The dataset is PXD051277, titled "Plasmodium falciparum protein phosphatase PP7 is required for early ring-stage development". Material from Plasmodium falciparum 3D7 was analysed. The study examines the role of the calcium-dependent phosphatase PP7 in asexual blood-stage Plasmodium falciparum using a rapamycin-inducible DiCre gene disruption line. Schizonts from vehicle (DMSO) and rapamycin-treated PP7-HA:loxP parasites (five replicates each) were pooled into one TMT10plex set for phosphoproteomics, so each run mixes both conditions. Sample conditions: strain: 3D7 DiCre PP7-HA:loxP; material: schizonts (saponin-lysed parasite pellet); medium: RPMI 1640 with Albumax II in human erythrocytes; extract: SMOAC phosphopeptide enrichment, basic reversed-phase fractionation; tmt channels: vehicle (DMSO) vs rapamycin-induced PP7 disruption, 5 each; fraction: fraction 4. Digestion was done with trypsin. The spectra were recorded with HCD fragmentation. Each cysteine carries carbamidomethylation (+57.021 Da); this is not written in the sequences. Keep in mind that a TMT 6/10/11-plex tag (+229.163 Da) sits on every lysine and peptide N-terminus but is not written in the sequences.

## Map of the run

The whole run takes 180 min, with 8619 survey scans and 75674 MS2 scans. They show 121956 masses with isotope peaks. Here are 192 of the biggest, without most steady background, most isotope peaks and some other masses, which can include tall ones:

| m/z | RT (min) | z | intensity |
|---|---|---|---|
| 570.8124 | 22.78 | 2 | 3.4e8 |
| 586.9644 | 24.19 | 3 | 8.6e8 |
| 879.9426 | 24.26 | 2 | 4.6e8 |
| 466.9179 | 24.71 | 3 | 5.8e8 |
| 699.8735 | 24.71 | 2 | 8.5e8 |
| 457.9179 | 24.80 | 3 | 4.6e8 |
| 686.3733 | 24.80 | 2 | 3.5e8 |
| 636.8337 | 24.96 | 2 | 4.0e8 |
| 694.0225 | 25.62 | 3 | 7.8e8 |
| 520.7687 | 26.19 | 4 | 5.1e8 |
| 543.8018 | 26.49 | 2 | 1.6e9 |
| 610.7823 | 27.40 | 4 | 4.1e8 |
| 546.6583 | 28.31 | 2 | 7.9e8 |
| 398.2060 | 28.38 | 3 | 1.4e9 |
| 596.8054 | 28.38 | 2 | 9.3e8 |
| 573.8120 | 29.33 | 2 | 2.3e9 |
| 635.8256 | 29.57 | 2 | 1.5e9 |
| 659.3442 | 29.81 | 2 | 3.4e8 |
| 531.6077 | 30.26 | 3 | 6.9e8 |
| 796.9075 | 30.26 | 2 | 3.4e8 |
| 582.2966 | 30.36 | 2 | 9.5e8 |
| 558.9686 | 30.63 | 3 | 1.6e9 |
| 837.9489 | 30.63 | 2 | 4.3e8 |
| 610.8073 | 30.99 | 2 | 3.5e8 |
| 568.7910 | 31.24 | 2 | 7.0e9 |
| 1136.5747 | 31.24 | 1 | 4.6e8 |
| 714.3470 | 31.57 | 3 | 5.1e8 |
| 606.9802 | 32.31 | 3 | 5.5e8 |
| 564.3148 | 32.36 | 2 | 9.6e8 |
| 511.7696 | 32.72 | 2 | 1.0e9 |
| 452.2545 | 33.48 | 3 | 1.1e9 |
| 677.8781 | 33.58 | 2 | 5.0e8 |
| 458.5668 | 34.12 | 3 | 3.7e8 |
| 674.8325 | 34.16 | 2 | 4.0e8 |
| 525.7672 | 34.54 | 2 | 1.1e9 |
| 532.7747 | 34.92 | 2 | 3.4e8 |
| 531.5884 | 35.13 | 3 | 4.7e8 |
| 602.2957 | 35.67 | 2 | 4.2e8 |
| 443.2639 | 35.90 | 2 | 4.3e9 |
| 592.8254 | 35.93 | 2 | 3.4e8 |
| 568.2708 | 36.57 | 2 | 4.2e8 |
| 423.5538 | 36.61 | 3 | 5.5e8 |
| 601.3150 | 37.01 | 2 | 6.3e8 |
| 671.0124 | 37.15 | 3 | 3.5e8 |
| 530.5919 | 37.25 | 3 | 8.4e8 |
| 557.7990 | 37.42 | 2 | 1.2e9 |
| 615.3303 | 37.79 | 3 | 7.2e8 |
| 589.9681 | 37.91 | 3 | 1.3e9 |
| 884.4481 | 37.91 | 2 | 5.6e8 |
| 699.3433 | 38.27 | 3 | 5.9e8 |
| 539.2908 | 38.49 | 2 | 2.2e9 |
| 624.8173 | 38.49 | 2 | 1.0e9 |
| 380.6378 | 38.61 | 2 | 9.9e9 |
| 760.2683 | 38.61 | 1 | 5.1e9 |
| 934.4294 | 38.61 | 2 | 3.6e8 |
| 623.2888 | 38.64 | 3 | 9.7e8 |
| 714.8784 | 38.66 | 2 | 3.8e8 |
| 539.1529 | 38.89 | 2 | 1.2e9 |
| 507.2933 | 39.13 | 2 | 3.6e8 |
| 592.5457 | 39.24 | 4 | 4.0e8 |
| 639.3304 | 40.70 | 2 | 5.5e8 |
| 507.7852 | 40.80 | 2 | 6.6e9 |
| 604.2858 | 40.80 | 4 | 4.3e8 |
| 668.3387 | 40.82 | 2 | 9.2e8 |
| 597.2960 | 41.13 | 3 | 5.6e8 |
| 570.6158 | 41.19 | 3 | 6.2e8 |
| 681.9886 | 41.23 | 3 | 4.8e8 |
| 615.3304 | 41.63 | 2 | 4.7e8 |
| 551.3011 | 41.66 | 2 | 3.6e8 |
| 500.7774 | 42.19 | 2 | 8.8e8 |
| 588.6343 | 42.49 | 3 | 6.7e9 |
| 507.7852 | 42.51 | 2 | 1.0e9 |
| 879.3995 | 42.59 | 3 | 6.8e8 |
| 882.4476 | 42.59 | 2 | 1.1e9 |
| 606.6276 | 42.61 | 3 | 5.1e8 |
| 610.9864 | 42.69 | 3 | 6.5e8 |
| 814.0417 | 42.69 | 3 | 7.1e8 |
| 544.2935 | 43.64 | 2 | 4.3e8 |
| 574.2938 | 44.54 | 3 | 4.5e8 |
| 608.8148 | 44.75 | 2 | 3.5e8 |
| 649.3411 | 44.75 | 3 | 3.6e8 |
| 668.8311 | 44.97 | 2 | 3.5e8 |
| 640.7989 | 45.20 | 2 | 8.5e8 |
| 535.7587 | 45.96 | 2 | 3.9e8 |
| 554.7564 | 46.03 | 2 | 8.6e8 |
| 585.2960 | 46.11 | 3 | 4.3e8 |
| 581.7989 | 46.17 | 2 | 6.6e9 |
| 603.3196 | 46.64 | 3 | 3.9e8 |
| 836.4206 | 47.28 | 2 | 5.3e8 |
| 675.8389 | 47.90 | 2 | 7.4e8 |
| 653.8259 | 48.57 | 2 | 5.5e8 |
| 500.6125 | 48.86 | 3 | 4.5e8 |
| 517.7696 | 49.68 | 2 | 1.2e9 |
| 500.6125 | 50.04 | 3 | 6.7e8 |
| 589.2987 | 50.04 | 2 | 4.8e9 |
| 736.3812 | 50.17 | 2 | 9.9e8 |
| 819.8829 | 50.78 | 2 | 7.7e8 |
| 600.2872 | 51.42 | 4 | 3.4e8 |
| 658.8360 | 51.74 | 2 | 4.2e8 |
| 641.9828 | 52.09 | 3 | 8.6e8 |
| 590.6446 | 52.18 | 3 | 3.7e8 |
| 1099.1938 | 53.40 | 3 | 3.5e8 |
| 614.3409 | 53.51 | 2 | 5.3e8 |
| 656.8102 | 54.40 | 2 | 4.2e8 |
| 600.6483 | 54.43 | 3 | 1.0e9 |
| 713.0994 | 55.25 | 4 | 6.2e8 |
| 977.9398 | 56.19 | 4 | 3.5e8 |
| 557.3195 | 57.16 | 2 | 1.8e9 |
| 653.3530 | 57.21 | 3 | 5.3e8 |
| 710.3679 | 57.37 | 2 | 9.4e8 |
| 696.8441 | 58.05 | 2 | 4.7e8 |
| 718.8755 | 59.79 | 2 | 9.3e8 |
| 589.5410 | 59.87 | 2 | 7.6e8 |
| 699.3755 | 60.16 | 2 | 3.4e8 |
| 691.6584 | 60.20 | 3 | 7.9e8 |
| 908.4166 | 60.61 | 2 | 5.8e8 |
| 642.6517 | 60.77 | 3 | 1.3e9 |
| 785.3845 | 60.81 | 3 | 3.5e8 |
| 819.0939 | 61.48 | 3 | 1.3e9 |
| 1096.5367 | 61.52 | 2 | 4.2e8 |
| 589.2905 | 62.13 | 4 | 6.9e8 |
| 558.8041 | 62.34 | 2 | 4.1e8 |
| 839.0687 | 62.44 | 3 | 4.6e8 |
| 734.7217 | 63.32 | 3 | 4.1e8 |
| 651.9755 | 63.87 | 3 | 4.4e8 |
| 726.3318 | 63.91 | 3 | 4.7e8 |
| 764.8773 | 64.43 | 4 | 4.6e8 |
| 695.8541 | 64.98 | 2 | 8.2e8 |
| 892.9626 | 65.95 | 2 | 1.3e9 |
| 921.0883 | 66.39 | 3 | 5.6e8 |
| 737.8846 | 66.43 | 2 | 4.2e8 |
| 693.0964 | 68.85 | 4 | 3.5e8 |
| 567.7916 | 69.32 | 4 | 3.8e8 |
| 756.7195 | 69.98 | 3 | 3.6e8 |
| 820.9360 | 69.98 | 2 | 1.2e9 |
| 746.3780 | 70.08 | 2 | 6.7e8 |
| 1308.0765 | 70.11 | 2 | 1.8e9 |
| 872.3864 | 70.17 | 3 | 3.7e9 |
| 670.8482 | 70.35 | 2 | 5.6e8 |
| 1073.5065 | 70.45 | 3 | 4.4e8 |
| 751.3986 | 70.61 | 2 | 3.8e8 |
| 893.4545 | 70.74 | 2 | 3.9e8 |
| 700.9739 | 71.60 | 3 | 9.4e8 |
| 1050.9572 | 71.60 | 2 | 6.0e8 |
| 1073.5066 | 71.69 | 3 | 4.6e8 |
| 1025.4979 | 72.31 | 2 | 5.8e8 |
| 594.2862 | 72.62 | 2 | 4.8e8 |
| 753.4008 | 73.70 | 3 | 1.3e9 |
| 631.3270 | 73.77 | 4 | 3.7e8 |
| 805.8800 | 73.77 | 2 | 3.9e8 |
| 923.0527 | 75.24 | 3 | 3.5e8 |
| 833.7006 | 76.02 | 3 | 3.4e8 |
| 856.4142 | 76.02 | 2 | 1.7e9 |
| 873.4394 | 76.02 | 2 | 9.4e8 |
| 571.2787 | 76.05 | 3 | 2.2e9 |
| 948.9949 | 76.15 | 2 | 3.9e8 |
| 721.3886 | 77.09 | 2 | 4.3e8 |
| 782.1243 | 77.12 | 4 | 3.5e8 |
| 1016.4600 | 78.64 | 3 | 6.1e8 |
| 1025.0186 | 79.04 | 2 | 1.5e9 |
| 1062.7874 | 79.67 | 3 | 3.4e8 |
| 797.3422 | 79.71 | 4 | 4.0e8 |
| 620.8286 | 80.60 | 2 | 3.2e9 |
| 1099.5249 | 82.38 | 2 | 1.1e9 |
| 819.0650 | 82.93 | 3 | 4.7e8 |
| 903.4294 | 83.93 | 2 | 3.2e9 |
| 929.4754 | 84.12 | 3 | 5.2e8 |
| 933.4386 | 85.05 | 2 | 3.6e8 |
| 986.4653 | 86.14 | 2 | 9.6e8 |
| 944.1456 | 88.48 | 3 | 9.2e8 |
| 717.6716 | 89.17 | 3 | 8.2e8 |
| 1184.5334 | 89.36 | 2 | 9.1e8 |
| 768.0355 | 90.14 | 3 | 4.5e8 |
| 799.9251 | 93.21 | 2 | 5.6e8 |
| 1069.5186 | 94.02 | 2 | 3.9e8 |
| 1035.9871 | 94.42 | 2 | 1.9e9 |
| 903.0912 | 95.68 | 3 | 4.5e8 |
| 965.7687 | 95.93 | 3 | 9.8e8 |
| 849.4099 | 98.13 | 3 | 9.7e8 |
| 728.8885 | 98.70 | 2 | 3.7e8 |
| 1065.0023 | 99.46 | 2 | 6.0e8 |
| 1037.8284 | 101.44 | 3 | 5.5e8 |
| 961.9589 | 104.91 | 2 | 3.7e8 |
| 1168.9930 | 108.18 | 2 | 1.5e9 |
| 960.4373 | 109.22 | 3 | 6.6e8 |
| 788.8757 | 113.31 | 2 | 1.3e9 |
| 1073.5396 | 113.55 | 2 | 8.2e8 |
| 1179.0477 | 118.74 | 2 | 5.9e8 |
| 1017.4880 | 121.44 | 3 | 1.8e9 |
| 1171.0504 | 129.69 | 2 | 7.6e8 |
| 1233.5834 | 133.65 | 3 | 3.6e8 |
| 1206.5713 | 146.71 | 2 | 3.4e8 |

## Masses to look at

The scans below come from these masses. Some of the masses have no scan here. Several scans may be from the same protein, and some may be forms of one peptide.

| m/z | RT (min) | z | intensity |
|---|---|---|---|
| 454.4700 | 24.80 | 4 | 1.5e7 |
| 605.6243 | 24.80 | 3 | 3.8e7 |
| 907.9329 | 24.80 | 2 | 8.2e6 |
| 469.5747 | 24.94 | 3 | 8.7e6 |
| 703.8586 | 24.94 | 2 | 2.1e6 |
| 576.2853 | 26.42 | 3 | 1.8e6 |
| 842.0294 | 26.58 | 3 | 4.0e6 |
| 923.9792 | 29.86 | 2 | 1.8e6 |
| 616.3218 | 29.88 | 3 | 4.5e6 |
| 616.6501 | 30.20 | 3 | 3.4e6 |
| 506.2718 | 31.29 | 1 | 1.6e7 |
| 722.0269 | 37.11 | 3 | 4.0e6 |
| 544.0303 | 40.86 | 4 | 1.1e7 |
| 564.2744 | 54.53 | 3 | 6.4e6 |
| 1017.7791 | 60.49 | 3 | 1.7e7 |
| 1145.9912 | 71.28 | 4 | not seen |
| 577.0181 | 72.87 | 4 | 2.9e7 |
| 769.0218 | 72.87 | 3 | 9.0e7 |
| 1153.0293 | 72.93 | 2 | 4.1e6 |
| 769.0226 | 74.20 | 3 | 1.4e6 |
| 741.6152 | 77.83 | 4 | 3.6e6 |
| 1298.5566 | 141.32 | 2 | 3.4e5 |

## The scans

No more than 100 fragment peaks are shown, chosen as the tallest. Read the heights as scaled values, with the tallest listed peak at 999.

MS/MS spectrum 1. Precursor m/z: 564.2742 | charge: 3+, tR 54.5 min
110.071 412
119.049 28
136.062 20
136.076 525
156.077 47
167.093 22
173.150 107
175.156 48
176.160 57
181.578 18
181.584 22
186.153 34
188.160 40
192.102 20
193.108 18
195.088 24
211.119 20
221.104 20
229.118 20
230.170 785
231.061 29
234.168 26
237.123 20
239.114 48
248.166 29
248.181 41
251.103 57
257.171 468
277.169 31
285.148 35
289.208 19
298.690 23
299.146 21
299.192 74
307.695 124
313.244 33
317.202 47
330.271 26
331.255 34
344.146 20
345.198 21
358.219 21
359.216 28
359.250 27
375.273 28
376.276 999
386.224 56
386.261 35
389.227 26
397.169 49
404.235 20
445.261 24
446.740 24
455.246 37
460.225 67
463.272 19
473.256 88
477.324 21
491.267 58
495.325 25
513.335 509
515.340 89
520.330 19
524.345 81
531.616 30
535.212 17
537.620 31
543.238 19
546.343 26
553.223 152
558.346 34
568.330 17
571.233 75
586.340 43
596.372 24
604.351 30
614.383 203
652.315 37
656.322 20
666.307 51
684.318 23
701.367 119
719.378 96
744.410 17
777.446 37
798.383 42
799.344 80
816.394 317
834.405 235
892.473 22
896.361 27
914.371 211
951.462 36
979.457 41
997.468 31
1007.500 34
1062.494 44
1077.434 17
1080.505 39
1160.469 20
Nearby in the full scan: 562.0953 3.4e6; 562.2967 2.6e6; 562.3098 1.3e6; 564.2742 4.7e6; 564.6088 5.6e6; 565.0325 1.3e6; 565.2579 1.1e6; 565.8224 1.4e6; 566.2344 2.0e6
Ion assignments: 376.276 is y1, 513.335 is y2, 257.171 is y2++, 614.383 is y3, 307.695 is y3++, 777.446 is y4, 389.227 is y4++, 892.473 is y5, 446.740 is y5++, 1007.500 is y6, 397.169 is b1, 571.233 is b3, 684.318 is b4, 799.344 is b5, 914.371 is b6, 1077.434 is b7, 359.250 is y1-NH3, 495.325 is y2-H2O, 596.372 is y3-H2O, 298.690 is y3-H2O++, 386.224 is b2-H3PO4, 473.256 is b3-H3PO4, 553.223 is b3-H2O, 586.340 is b4-H3PO4, 666.307 is b4-H2O, 701.367 is b5-H3PO4, 816.394 is b6-H3PO4, 896.361 is b6-H2O, 979.457 is b7-H3PO4, 1080.505 is b8-H3PO4, 1160.469 is b8-H2O, 543.238 is a3, 656.322 is a4, 531.616 is parent-H3PO4+++, 211.119 is int. TH-CO, 221.104 is int. TH-H2O, 229.118 is int. LD, 231.061 is int. DD, 239.114 is int. TH, 344.146 is int. LDD, 110.071 is H immonium, 136.076 is Y immonium, 230.170 is cleaved tag
Best candidate: S(ph)SSLDDYTHK
Confidence in the match: medium, 65%
Other candidates: SS(ph)SLDDYTHK (very low, 20%); SSS(ph)LDDYTHK (very low, 15%)

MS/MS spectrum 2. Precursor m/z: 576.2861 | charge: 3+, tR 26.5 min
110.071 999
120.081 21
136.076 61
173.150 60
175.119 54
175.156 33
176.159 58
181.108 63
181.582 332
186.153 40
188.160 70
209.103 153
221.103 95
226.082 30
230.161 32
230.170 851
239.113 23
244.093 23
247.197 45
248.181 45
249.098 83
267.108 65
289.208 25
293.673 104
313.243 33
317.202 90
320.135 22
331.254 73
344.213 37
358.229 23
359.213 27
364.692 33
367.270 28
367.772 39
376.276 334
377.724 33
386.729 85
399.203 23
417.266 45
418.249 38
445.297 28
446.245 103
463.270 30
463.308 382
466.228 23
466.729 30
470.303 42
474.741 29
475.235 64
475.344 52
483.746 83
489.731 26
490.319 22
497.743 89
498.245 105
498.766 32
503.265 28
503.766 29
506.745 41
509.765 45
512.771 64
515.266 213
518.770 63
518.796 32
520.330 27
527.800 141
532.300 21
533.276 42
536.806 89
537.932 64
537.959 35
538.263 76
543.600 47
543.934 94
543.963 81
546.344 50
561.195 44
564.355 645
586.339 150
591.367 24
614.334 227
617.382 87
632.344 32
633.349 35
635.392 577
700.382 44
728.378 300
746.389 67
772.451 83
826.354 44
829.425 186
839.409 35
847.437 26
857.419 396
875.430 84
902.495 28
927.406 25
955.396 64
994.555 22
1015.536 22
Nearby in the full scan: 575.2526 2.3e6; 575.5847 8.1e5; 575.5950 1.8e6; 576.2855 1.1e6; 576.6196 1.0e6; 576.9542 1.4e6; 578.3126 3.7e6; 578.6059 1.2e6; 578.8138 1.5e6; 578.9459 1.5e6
Ion assignments: 376.276 is y1, 463.308 is y2, 564.355 is y3, 635.392 is y4, 772.451 is y5, 386.729 is y5++, 1015.536 is y7, 317.202 is b1, 446.245 is b2, 826.354 is b5, 955.396 is b6, 445.297 is y2-H2O, 546.344 is y3-H2O, 617.382 is y4-H2O, 377.724 is y5-H2O++, 515.266 is b3-H3PO4, 614.334 is b4-H3PO4, 728.378 is b5-H3PO4, 857.419 is b6-H3PO4, 497.743 is b7-H3PO4++, 289.208 is a1, 418.249 is a2, 927.406 is a6, 181.108 is int. HA-CO, 209.103 is int. HA, 226.082 is int. NE-H2O, 239.113 is int. EH-CO, 244.093 is int. NE, 249.098 is int. EH-H2O, 267.108 is int. EH, 110.071 is H immonium, 230.170 is cleaved tag, 498.245 is b7-H3PO4++ iso1
Best candidate: SES(ph)VNEHATSK
Confidence in the match: high, 99%

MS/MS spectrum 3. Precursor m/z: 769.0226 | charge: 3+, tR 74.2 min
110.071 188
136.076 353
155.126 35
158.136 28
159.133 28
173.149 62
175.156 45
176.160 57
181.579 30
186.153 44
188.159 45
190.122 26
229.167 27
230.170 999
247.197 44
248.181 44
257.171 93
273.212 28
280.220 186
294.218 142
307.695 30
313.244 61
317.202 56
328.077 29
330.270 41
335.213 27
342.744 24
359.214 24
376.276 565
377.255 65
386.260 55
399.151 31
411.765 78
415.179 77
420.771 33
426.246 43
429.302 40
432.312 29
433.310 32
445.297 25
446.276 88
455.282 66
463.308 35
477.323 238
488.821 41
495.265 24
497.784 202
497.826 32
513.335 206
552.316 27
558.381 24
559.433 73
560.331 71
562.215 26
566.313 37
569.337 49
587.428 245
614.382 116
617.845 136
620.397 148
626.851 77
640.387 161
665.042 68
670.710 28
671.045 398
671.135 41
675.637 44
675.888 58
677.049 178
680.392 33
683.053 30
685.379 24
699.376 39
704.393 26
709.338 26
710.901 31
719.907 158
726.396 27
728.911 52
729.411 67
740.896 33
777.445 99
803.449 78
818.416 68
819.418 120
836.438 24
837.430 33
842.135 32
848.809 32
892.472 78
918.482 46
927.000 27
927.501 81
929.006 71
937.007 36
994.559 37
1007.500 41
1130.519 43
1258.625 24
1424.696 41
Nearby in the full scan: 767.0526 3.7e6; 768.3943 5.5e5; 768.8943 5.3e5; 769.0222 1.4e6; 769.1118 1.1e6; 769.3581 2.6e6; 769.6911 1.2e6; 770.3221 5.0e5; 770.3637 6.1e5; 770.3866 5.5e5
Ion assignments: 376.276 is y1, 513.335 is y2, 257.171 is y2++, 614.382 is y3, 307.695 is y3++, 777.445 is y4, 892.472 is y5, 1007.500 is y6, 587.428 is b1, 294.218 is b1++, 342.744 is b2++, 426.246 is b3++, 377.255 is b3-H3PO4++, 559.433 is a1, 110.071 is H immonium, 136.076 is Y immonium, 230.170 is cleaved tag
Best candidate: KPS(ph)S(ph)S(ph)LDDYTHK
Confidence in the match: fairly high, 90%

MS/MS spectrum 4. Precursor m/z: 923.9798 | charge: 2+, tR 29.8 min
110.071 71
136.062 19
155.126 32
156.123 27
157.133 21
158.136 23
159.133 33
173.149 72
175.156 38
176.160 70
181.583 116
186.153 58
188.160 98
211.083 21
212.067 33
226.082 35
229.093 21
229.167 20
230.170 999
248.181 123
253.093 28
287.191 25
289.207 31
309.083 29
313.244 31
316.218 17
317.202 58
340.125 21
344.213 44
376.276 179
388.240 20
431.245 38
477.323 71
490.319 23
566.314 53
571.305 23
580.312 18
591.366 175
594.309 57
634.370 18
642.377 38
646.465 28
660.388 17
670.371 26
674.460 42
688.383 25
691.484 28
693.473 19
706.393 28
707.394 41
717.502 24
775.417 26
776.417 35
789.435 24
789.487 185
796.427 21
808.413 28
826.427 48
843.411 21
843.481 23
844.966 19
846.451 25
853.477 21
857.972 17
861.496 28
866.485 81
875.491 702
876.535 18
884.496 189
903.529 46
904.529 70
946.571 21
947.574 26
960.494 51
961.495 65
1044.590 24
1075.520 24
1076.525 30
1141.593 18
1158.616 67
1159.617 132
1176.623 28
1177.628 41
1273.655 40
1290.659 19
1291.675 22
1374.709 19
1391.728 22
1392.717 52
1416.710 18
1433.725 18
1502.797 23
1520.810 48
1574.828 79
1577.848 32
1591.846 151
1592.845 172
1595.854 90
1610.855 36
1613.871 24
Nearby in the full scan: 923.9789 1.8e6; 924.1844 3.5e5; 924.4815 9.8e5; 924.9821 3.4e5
Ion assignments: 376.276 is y1, 477.323 is y2, 591.366 is y3, 706.393 is y4, 317.202 is b1, 674.460 is b2, 789.487 is b3, 903.529 is b4, 688.383 is y4-H2O, 775.417 is y5-H3PO4, 846.451 is y6-H3PO4, 960.494 is y7-H3PO4, 1075.520 is y8-H3PO4, 1158.616 is b7-H3PO4, 289.207 is a1, 646.465 is a2, 230.170 is cleaved tag, 1076.525 is y8-H3PO4 iso1
Best candidate: SKDNAS(ph)DNTK
Confidence in the match: high, 99%

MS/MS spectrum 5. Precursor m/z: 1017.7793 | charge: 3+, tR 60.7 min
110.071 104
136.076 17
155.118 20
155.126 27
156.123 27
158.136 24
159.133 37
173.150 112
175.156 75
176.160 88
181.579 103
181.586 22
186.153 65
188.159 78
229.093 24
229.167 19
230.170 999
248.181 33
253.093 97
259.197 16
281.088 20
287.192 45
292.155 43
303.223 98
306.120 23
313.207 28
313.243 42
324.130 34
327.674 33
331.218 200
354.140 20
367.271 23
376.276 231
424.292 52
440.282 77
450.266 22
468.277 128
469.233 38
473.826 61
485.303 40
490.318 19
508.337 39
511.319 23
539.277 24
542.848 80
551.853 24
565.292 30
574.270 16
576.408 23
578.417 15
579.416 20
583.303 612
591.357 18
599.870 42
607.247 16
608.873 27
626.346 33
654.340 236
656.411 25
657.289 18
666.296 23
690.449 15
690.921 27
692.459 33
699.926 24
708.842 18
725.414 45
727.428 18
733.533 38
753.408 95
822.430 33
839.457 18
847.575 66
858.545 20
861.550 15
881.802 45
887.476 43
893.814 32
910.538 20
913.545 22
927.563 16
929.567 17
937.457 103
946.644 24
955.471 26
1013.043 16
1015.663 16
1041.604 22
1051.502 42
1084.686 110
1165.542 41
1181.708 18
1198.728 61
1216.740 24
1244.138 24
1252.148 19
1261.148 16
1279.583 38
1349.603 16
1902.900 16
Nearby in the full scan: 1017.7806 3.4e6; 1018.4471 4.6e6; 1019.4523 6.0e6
Ion assignments: 376.276 is y1, 733.533 is y2, 367.271 is y2++, 847.575 is y3, 424.292 is y3++, 946.644 is y4, 473.826 is y4++, 331.218 is b1, 468.277 is b2, 583.303 is b3, 292.155 is b3++, 654.340 is b4, 327.674 is b4++, 753.408 is b5, 1015.663 is y5-H3PO4, 508.337 is y5-H3PO4++, 450.266 is b2-H2O, 565.292 is b3-H2O, 822.430 is b6-H3PO4, 937.457 is b7-H3PO4, 469.233 is b7-H3PO4++, 1051.502 is b8-H3PO4, 1165.542 is b9-H3PO4, 1279.583 is b10-H3PO4, 303.223 is a1, 440.282 is a2, 626.346 is a4, 725.414 is a5, 229.093 is int. NN, 253.093 is int. HD, 281.088 is int. S(ph)I, 324.130 is int. HDA, 110.071 is H immonium, 230.170 is cleaved tag
Best candidate: THDAVS(ph)DNNNS(ph)INS(ph)S(ph)VNKK
Confidence in the match: fairly high, 95%

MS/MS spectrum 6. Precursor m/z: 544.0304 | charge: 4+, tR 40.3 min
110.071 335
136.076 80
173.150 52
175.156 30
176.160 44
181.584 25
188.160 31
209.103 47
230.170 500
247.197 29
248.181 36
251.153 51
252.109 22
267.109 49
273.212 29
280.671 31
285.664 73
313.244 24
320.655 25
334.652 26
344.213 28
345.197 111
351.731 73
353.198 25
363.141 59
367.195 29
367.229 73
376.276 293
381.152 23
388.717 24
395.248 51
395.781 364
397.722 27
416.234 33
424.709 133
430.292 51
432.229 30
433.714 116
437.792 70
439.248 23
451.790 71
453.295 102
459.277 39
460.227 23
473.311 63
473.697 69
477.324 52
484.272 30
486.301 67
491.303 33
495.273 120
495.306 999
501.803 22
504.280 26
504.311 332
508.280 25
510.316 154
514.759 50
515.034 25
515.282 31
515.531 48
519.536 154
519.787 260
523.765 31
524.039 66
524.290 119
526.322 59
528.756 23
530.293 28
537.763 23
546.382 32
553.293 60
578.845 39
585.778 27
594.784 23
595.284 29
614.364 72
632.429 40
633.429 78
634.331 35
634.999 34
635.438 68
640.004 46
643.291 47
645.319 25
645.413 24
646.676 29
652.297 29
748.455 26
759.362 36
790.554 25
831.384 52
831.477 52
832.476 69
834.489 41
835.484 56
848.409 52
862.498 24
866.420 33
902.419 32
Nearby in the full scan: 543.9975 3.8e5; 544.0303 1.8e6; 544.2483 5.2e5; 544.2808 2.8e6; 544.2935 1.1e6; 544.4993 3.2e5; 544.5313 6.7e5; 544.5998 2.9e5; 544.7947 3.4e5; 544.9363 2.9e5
Ion assignments: 376.276 is y1, 790.554 is y3, 395.781 is y3++, 453.295 is y4++, 510.316 is y5++, 578.845 is y6++, 614.364 is y7++, 345.197 is b1, 251.153 is b2++, 334.652 is b3++, 473.697 is b5++, 501.803 is y5-NH3++, 484.272 is b2-NH3, 285.664 is b3-H3PO4++, 367.195 is b4-H3PO4++, 848.409 is b5-H3PO4, 424.709 is b5-H3PO4++, 460.227 is b6-H3PO4++, 528.756 is b7-H3PO4++, 585.778 is b8-H3PO4++, 643.291 is b9-H3PO4++, 519.536 is parent-H3PO4++++, 110.071 is H immonium, 136.076 is Y immonium, 230.170 is cleaved tag, 519.787 is parent-H3PO4++++ iso1
Best candidate: DRS(ph)YDAHNN(deam)GKK
Confidence in the match: fairly high, 90%

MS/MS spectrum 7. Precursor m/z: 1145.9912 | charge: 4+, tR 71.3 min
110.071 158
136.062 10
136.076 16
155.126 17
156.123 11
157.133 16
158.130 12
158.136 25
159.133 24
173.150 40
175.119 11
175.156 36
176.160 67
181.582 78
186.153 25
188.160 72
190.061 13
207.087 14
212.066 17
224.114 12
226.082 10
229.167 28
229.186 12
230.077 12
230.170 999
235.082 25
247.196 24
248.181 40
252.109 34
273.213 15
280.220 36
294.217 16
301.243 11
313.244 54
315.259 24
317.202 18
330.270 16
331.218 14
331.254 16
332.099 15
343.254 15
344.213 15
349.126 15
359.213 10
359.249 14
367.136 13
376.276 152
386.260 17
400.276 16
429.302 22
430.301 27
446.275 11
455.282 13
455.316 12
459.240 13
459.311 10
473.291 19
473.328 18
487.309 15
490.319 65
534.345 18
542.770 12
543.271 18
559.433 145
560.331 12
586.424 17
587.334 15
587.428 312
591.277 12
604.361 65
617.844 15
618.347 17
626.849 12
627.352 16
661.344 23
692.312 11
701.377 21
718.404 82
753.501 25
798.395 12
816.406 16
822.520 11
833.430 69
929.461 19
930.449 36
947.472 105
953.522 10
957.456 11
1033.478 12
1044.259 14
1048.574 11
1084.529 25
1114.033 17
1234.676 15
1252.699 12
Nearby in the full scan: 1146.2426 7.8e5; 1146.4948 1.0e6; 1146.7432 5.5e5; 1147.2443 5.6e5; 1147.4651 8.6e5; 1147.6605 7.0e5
Ion assignments: 376.276 is y1, 490.319 is y2, 604.361 is y3, 718.404 is y4, 833.430 is y5, 947.472 is y6, 1084.529 is y7, 542.770 is y7++, 587.428 is b1, 294.217 is b1++, 386.260 is b3++, 359.249 is y1-NH3, 473.291 is y2-NH3, 587.334 is y3-NH3, 701.377 is y4-NH3, 816.406 is y5-NH3, 929.461 is y6-H2O, 930.449 is y6-NH3, 591.277 is y8-NH3++, 753.501 is b3-H2O, 559.433 is a1, 367.136 is int. HND, 110.071 is H immonium, 136.076 is Y immonium, 230.170 is cleaved tag
Best candidate: KPSS(ph)S(ph)LDDY(ph)THKEIDS(ph)NDDNNNHNDNNNK
Confidence in the match: very low, 10%
Other candidates: KPS(ph)S(ph)S(ph)LDDY(ph)THKEIDSNDDNNNHNDNNNK (very low, 10%); KPSS(ph)S(ph)LDDY(ph)T(ph)HKEIDSNDDNNNHNDNNNK (very low, 5%); KPS(ph)S(ph)SLDDY(ph)THKEIDS(ph)NDDNNNHNDNNNK (very low, 5%)

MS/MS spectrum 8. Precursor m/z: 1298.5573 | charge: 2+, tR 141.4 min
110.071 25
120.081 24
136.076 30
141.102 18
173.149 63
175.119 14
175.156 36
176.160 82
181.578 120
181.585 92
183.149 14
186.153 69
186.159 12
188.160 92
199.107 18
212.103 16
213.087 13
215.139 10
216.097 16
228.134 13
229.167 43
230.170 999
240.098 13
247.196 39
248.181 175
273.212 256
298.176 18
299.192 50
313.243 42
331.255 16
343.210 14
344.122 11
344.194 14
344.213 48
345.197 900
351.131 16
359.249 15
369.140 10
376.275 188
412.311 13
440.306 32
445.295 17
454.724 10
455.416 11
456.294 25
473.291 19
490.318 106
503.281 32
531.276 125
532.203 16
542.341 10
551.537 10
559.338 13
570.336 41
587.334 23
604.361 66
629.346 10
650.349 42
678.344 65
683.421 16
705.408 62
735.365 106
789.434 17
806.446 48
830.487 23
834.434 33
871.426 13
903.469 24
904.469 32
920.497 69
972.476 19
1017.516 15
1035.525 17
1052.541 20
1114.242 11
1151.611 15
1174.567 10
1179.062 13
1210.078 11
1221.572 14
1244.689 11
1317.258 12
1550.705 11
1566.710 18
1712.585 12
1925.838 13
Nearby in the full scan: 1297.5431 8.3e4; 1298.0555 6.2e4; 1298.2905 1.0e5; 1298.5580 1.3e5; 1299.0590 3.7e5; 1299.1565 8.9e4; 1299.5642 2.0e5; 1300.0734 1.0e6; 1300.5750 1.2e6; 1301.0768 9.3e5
Ion assignments: 376.275 is y1, 490.318 is y2, 604.361 is y3, 705.408 is y4, 920.497 is y6, 1035.525 is y7, 345.197 is b1, 531.276 is b2, 678.344 is b3, 735.365 is b4, 834.434 is b5, 359.249 is y1-NH3, 473.291 is y2-NH3, 587.334 is y3-NH3, 789.434 is y5-NH3, 1017.516 is y7-H2O, 503.281 is a2, 650.349 is a3, 216.097 is int. NT, 120.081 is F immonium, 136.076 is Y immonium, 230.170 is cleaved tag
Best candidate: N(deam)WFGVSS(ph)T(ph)EYDNTTNNK
Confidence in the match: fairly high, 90%

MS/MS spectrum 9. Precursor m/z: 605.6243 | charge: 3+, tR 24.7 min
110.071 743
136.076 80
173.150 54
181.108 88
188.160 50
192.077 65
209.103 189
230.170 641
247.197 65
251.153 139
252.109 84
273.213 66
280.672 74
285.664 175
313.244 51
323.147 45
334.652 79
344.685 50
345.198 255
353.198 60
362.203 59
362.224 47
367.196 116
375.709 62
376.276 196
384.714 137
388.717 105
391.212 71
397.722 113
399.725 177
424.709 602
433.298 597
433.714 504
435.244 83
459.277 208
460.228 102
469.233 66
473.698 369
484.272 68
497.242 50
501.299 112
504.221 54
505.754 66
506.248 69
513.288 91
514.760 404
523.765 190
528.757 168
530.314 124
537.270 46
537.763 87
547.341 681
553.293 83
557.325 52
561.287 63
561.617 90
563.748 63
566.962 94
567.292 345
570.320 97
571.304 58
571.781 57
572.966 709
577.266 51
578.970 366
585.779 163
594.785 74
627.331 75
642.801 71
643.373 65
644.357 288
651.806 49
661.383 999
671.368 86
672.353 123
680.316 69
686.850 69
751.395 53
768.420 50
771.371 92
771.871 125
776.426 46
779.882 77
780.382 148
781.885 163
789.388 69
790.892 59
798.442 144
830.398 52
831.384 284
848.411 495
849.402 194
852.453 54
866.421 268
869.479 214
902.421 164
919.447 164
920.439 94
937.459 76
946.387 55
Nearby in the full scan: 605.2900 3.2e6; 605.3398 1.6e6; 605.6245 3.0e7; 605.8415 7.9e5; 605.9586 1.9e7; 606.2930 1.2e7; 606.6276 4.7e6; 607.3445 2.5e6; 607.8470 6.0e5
Relative to scan 6, this peptide measures about 358.24 Da lighter. Recurring here: that scan's b1, b2++, b3++, b5++ and y1. Moved by the same mass, divided by the ion's charge: scan 6's y6++ to 399.725 (y5++ here), y7++ to 435.244 (y6++ here).
Ion assignments: 376.276 is y1, 433.298 is y2, 547.341 is y3, 661.383 is y4, 798.442 is y5, 399.725 is y5++, 869.479 is y6, 435.244 is y6++, 345.198 is b1, 501.299 is b2, 251.153 is b2++, 334.652 is b3++, 946.387 is b5, 473.698 is b5++, 530.314 is y3-NH3, 643.373 is y4-H2O, 644.357 is y4-NH3, 391.212 is y5-NH3++, 852.453 is y6-NH3, 686.850 is y10-H3PO4++, 484.272 is b2-NH3, 570.320 is b3-H3PO4, 285.664 is b3-H3PO4++, 367.196 is b4-H3PO4++, 848.411 is b5-H3PO4, 424.709 is b5-H3PO4++, 919.447 is b6-H3PO4, 460.228 is b6-H3PO4++, 528.757 is b7-H3PO4++, 585.779 is b8-H3PO4++, 642.801 is b9-H3PO4++, 572.966 is parent-H3PO4+++, 181.108 is int. AH-CO, 209.103 is int. AH, 252.109 is int. HN, 323.147 is int. AHN, 110.071 is H immonium, 136.076 is Y immonium, 230.170 is cleaved tag
Best candidate: DRS(ph)YDAHNNGK
Confidence in the match: high, 99%

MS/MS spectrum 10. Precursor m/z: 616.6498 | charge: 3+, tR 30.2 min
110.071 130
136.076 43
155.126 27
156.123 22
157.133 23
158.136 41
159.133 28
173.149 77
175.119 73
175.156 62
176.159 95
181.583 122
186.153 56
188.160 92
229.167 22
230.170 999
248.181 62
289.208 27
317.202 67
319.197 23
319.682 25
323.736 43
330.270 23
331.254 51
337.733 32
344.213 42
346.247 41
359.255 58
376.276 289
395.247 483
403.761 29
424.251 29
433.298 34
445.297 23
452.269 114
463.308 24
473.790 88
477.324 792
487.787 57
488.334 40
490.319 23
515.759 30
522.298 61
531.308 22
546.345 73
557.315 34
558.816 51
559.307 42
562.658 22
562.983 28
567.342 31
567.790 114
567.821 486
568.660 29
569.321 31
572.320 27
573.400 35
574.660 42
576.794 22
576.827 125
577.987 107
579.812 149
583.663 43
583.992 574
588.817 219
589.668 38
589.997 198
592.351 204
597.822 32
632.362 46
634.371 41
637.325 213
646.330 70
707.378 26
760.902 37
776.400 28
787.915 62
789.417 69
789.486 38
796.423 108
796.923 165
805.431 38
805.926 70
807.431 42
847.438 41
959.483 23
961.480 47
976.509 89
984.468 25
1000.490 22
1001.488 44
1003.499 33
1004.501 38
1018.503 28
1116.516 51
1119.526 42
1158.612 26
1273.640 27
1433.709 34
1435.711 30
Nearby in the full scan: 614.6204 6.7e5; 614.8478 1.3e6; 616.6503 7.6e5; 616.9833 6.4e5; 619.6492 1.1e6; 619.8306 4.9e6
Relative to scan 4, this peptide measures about 0.98 Da heavier. Recurring here: that scan's b1, b3 and y1.
Ion assignments: 376.276 is y1, 317.202 is b1, 337.733 is b2++, 789.486 is b3, 395.247 is b3++, 452.269 is b4++, 487.787 is b5++, 531.308 is b6++, 588.817 is b7++, 646.330 is b8++, 776.400 is y5-H3PO4, 847.438 is y6-H3PO4, 961.480 is y7-H3PO4, 522.298 is b6-H2O++, 1158.612 is b7-H2O, 579.812 is b7-H2O++, 1273.640 is b8-H2O, 637.325 is b8-H2O++, 289.208 is a1, 583.992 is parent-H3PO4+++, 230.170 is cleaved tag
Best candidate: SKDNASDN(deam)T(ph)K
Confidence in the match: fairly high, 90%

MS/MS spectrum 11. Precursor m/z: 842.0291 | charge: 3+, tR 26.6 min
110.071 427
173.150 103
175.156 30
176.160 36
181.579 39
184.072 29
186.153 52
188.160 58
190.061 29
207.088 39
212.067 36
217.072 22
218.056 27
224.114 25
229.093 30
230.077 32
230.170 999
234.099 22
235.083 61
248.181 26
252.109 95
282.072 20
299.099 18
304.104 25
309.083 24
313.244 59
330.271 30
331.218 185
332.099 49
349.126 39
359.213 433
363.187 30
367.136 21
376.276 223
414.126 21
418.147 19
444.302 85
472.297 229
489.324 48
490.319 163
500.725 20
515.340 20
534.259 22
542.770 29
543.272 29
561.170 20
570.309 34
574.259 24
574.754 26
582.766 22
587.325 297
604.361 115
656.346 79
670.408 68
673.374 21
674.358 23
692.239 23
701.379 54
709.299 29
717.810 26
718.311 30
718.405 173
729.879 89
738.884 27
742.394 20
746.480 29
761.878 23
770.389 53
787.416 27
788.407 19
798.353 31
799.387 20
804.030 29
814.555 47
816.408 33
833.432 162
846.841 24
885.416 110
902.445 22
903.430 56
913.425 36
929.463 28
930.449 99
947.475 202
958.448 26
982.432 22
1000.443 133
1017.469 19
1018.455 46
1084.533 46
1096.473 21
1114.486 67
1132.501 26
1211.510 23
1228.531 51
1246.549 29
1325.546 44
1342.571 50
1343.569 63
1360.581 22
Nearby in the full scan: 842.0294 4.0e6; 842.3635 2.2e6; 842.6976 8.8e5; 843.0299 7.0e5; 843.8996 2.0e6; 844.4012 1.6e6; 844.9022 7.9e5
Ion assignments: 376.276 is y1, 490.319 is y2, 604.361 is y3, 718.405 is y4, 833.432 is y5, 947.475 is y6, 1084.533 is y7, 542.770 is y7++, 359.213 is b1, 472.297 is b2, 587.325 is b3, 701.379 is y4-NH3, 816.408 is y5-NH3, 929.463 is y6-H2O, 930.449 is y6-NH3, 534.259 is y7-NH3++, 656.346 is b4-H3PO4, 770.389 is b5-H3PO4, 885.416 is b6-H3PO4, 1000.443 is b7-H3PO4, 1114.486 is b8-H3PO4, 1228.531 is b9-H3PO4, 1342.571 is b10-H3PO4, 331.218 is a1, 444.302 is a2, 224.114 is int. NH-CO, 229.093 is int. NN, 230.077 is int. ND, 252.109 is int. NH, 367.136 is int. HND, 110.071 is H immonium, 230.170 is cleaved tag, 543.272 is y7++ iso1, 1343.569 is b10-H3PO4 iso1
Best candidate: EIDS(ph)NDDNNNHNDNNNK
Confidence in the match: high, 99%

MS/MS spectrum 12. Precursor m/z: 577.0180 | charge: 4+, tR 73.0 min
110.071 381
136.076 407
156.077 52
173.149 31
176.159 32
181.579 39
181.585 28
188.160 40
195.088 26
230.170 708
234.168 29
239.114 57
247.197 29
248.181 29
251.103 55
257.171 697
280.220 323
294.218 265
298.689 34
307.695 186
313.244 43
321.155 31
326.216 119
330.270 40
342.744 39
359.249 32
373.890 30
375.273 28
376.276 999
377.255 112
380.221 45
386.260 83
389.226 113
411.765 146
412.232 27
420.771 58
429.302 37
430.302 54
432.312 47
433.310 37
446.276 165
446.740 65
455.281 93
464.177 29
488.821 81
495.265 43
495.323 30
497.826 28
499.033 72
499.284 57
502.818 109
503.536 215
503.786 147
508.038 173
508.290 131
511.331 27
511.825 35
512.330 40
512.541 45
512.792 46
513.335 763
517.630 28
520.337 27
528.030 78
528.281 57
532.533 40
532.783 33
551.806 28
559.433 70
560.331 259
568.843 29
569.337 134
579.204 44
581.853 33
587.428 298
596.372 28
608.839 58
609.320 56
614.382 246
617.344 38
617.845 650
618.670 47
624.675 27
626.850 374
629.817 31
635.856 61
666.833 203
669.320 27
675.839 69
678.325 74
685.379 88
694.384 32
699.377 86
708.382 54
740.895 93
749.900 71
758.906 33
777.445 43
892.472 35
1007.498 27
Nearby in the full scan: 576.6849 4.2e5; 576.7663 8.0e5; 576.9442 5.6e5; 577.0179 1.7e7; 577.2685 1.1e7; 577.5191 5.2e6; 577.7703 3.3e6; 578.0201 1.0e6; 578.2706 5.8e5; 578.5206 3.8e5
Same neutral mass as scan 3, at another charge. Recurring here: that scan's y1, y2, y2++, y3, y3++, y4, y5 and y6.
Ion assignments: 376.276 is y1, 513.335 is y2, 257.171 is y2++, 614.382 is y3, 307.695 is y3++, 777.445 is y4, 389.226 is y4++, 892.472 is y5, 446.740 is y5++, 1007.498 is y6, 587.428 is b1, 294.218 is b1++, 342.744 is b2++, 359.249 is y1-NH3, 495.323 is y2-H2O, 596.372 is y3-H2O, 298.689 is y3-H2O++, 380.221 is y4-H2O++, 377.255 is b3-H3PO4++, 559.433 is a1, 239.114 is int. TH, 110.071 is H immonium, 136.076 is Y immonium, 230.170 is cleaved tag
Best candidate: KPS(ph)S(ph)S(ph)LDDYTHK
Confidence in the match: fairly high, 90%

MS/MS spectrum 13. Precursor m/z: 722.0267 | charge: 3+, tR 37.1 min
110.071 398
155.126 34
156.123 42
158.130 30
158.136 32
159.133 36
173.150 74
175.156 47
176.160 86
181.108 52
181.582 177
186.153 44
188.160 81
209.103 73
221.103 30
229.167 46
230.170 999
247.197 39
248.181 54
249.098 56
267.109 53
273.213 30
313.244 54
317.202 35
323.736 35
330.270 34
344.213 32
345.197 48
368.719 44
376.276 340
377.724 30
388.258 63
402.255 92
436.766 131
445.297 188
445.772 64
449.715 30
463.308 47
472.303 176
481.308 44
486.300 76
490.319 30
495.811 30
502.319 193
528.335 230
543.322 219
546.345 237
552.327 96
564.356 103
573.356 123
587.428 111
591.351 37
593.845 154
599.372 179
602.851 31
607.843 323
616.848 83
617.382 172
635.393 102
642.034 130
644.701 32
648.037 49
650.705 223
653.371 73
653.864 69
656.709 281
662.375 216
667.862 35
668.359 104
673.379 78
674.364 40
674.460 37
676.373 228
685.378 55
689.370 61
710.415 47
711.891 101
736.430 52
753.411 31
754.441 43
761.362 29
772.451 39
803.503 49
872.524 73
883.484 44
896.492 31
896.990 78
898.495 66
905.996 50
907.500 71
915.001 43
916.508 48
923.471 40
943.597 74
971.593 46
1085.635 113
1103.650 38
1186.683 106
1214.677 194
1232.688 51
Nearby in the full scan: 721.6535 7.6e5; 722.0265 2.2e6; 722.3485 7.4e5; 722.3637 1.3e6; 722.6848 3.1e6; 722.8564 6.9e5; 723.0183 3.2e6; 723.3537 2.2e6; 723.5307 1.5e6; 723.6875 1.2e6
Ion assignments: 376.276 is y1, 463.308 is y2, 587.428 is b1, 674.460 is b2, 803.503 is b3, 402.255 is b3++, 445.297 is y2-H2O, 546.345 is y3-H3PO4, 617.382 is y4-H3PO4, 754.441 is y5-H3PO4, 377.724 is y5-H3PO4++, 883.484 is y6-H3PO4, 872.524 is b4-H3PO4, 436.766 is b4-H3PO4++, 971.593 is b5-H3PO4, 486.300 is b5-H3PO4++, 1085.635 is b6-H3PO4, 543.322 is b6-H3PO4++, 1214.677 is b7-H3PO4, 607.843 is b7-H3PO4++, 676.373 is b8-H3PO4++, 711.891 is b9-H3PO4++, 689.370 is parent-H3PO4+++, 110.071 is H immonium, 230.170 is cleaved tag
Best candidate: KSES(ph)VNEHAT(ph)SK
Confidence in the match: low, 60%
Other candidates: KSES(ph)VNEHATS(ph)K (very low, 35%)

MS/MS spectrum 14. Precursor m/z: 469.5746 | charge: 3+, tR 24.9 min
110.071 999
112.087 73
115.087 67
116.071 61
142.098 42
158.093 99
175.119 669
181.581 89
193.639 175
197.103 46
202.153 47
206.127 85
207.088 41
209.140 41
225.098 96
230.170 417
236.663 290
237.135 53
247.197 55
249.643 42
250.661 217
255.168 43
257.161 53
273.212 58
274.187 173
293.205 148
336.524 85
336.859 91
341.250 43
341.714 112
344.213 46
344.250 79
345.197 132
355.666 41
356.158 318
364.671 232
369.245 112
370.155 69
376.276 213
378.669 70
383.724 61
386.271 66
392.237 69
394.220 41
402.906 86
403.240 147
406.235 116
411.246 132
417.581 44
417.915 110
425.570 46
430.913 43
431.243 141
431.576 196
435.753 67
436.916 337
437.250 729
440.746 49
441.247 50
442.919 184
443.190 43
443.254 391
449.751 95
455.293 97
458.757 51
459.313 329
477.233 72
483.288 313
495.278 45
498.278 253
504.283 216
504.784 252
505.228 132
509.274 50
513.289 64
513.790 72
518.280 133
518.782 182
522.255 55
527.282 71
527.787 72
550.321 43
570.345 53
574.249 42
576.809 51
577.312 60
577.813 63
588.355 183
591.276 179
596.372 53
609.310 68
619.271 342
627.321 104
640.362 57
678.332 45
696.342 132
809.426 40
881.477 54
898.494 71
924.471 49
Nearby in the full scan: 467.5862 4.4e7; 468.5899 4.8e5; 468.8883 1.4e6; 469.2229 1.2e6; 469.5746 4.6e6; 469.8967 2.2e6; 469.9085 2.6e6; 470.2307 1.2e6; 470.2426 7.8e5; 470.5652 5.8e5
Ion assignments: 175.119 is y1, 274.187 is y2, 411.246 is y3, 206.127 is y3++, 498.278 is y4, 249.643 is y4++, 627.321 is y5, 386.271 is b1, 193.639 is b1++, 250.661 is b2++, 158.093 is y1-NH3, 257.161 is y2-NH3, 394.220 is y3-NH3, 609.310 is y5-H2O, 696.342 is y6-H3PO4, 809.426 is y7-H3PO4, 483.288 is b2-NH3, 596.372 is b3-NH3, 341.714 is b4-H3PO4++, 406.235 is b5-H3PO4++, 898.494 is b6-H3PO4, 449.751 is b6-H3PO4++, 518.280 is b7-H3PO4++, 436.916 is parent-H3PO4+++, 110.071 is H immonium, 112.087 is R-NH3 immonium, 230.170 is cleaved tag
Best candidate: RNLS(ph)ESHVR
Confidence in the match: high, 99%

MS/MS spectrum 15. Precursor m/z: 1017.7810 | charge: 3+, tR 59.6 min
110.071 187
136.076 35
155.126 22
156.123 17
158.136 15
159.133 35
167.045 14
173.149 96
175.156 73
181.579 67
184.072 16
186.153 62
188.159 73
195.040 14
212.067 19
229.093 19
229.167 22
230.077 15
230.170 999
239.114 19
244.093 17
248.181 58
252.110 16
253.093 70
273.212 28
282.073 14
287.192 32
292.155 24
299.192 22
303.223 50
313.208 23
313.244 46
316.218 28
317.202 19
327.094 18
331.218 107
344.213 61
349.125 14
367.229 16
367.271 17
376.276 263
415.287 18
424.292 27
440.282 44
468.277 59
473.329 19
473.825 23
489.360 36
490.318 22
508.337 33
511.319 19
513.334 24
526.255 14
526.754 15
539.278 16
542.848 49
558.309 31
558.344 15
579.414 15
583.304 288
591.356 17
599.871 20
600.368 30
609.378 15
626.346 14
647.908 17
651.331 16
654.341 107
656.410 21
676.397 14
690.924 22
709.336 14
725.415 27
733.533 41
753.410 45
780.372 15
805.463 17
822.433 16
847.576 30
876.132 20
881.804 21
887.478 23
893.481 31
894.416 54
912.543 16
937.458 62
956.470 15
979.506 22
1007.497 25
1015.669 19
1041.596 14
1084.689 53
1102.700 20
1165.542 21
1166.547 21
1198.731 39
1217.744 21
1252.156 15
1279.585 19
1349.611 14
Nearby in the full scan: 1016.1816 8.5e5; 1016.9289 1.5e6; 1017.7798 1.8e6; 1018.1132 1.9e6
Same precursor as scan 5. Recurring here: that scan's b4, b5, y1, y2, y2++, y3, y3++ and y4++.
Ion assignments: 376.276 is y1, 733.533 is y2, 367.271 is y2++, 847.576 is y3, 424.292 is y3++, 473.825 is y4++, 331.218 is b1, 468.277 is b2, 583.304 is b3, 292.155 is b3++, 654.341 is b4, 753.410 is b5, 1015.669 is y5-H3PO4, 508.337 is y5-H3PO4++, 822.433 is b6-H3PO4, 937.458 is b7-H3PO4, 526.255 is b8-H3PO4++, 1165.542 is b9-H3PO4, 1279.585 is b10-H3PO4, 303.223 is a1, 440.282 is a2, 626.346 is a4, 725.415 is a5, 110.071 is H immonium, 230.170 is cleaved tag, 526.754 is b8-H3PO4++ iso1, 1166.547 is b9-H3PO4 iso1
Best candidate: THDAVS(ph)DNNNS(ph)INS(ph)S(ph)VNKK
Confidence in the match: fairly high, 95%

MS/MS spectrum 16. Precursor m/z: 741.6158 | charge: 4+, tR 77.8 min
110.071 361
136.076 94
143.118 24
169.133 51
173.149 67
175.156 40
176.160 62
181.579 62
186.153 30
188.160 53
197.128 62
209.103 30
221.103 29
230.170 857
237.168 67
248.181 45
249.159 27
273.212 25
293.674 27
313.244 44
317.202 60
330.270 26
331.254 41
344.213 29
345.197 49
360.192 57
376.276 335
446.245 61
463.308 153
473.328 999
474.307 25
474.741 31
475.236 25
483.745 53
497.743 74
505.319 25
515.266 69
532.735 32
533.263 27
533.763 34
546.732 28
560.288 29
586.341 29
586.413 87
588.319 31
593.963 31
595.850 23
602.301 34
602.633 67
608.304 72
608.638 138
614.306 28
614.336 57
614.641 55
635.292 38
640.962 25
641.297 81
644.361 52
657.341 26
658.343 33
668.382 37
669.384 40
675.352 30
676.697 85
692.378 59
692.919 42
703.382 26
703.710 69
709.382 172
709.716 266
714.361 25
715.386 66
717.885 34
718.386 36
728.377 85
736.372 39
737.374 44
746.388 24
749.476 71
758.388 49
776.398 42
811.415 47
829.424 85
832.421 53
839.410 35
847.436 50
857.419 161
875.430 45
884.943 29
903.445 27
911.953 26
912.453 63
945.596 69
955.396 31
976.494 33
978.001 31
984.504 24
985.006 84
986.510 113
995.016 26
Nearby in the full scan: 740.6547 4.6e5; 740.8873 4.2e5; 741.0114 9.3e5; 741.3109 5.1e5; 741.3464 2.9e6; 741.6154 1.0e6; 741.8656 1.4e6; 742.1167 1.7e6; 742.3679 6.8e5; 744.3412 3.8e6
Compared with scan 2, this peptide measures about 1236.60 Da heavier. Recurring here: scan 2's b1, b2, b6 and y1.
Ion assignments: 376.276 is y1, 473.328 is y2, 237.168 is y2++, 586.413 is y3, 749.476 is y4, 945.596 is y6, 317.202 is b1, 446.245 is b2, 955.396 is b6, 546.732 is b7++, 515.266 is b3-H3PO4, 614.336 is b4-H3PO4, 728.377 is b5-H3PO4, 857.419 is b6-H3PO4, 497.743 is b7-H3PO4++, 533.263 is b8-H3PO4++, 360.192 is int. PVY, 588.319 is int. KDD, 110.071 is H immonium, 136.076 is Y immonium, 230.170 is cleaved tag, 533.763 is b8-H3PO4++ iso1
Best candidate: SES(ph)VNEHATS(ph)KDDPVYIPK
Confidence in the match: low, 55%
Other candidates: SES(ph)VNEHAT(ph)SKDDPVYIPK (low, 40%)

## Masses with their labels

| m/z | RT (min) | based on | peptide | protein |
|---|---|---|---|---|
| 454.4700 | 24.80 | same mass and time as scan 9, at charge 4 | DRS(ph)YDAHNNGK | phosphatidate phosphatase (O77317) |
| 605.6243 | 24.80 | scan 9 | DRS(ph)YDAHNNGK | phosphatidate phosphatase (O77317) |
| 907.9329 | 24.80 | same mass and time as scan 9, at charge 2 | DRS(ph)YDAHNNGK | phosphatidate phosphatase (O77317) |
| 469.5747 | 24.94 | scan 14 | RNLS(ph)ESHVR | phosphatidate phosphatase (O77317) |
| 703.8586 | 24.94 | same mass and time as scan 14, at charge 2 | RNLS(ph)ESHVR | phosphatidate phosphatase (O77317) |
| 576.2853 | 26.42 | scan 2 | SES(ph)VNEHATSK | phosphatidate phosphatase (O77317) |
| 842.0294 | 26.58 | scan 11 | EIDS(ph)NDDNNNHNDNNNK | phosphatidate phosphatase (O77317) |
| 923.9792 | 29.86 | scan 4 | SKDNAS(ph)DNTK | phosphatidate phosphatase (O77317) |
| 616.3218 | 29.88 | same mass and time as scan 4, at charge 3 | SKDNAS(ph)DNTK | phosphatidate phosphatase (O77317) |
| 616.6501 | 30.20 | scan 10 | SKDNASDN(deam)T(ph)K | phosphatidate phosphatase (O77317) |
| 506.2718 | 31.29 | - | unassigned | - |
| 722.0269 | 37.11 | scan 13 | KSES(ph)VNEHAT(ph)SK (site uncertain) | phosphatidate phosphatase (O77317) |
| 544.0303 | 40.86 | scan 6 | DRS(ph)YDAHNN(deam)GKK | phosphatidate phosphatase (O77317) |
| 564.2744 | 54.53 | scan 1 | S(ph)SSLDDYTHK (site uncertain) | phosphatidate phosphatase (O77317) |
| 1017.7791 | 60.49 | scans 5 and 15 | THDAVS(ph)DNNNS(ph)INS(ph)S(ph)VNKK | phosphatidate phosphatase (O77317) |
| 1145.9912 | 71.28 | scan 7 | KPSS(ph)S(ph)LDDY(ph)THKEIDS(ph)NDDNNNHNDNNNK (only a guess) | phosphatidate phosphatase (O77317), if the peptide is right |
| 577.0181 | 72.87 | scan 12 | KPS(ph)S(ph)S(ph)LDDYTHK | phosphatidate phosphatase (O77317) |
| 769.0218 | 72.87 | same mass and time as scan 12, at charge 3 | KPS(ph)S(ph)S(ph)LDDYTHK | phosphatidate phosphatase (O77317) |
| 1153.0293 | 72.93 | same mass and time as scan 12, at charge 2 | KPS(ph)S(ph)S(ph)LDDYTHK | phosphatidate phosphatase (O77317) |
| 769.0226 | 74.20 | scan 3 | KPS(ph)S(ph)S(ph)LDDYTHK | phosphatidate phosphatase (O77317) |
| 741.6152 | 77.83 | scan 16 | SES(ph)VNEHATS(ph)KDDPVYIPK (site uncertain) | phosphatidate phosphatase (O77317) |
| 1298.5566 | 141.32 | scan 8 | N(deam)WFGVSS(ph)T(ph)EYDNTTNNK | phosphatidate phosphatase (O77317) |

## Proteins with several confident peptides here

- Scans 1, 2, 3, 4, 5, 6, 8, 9, 10, 11, 12, 13, 14, 15 and 16: 12 peptides of phosphatidate phosphatase (PF3D7_0303200, O77317). These scans cover residues 259-277, 291-319, 330-341, 569-578, 656-684 and 812-828 of its 1162 residues. Scan 7 may belong here too.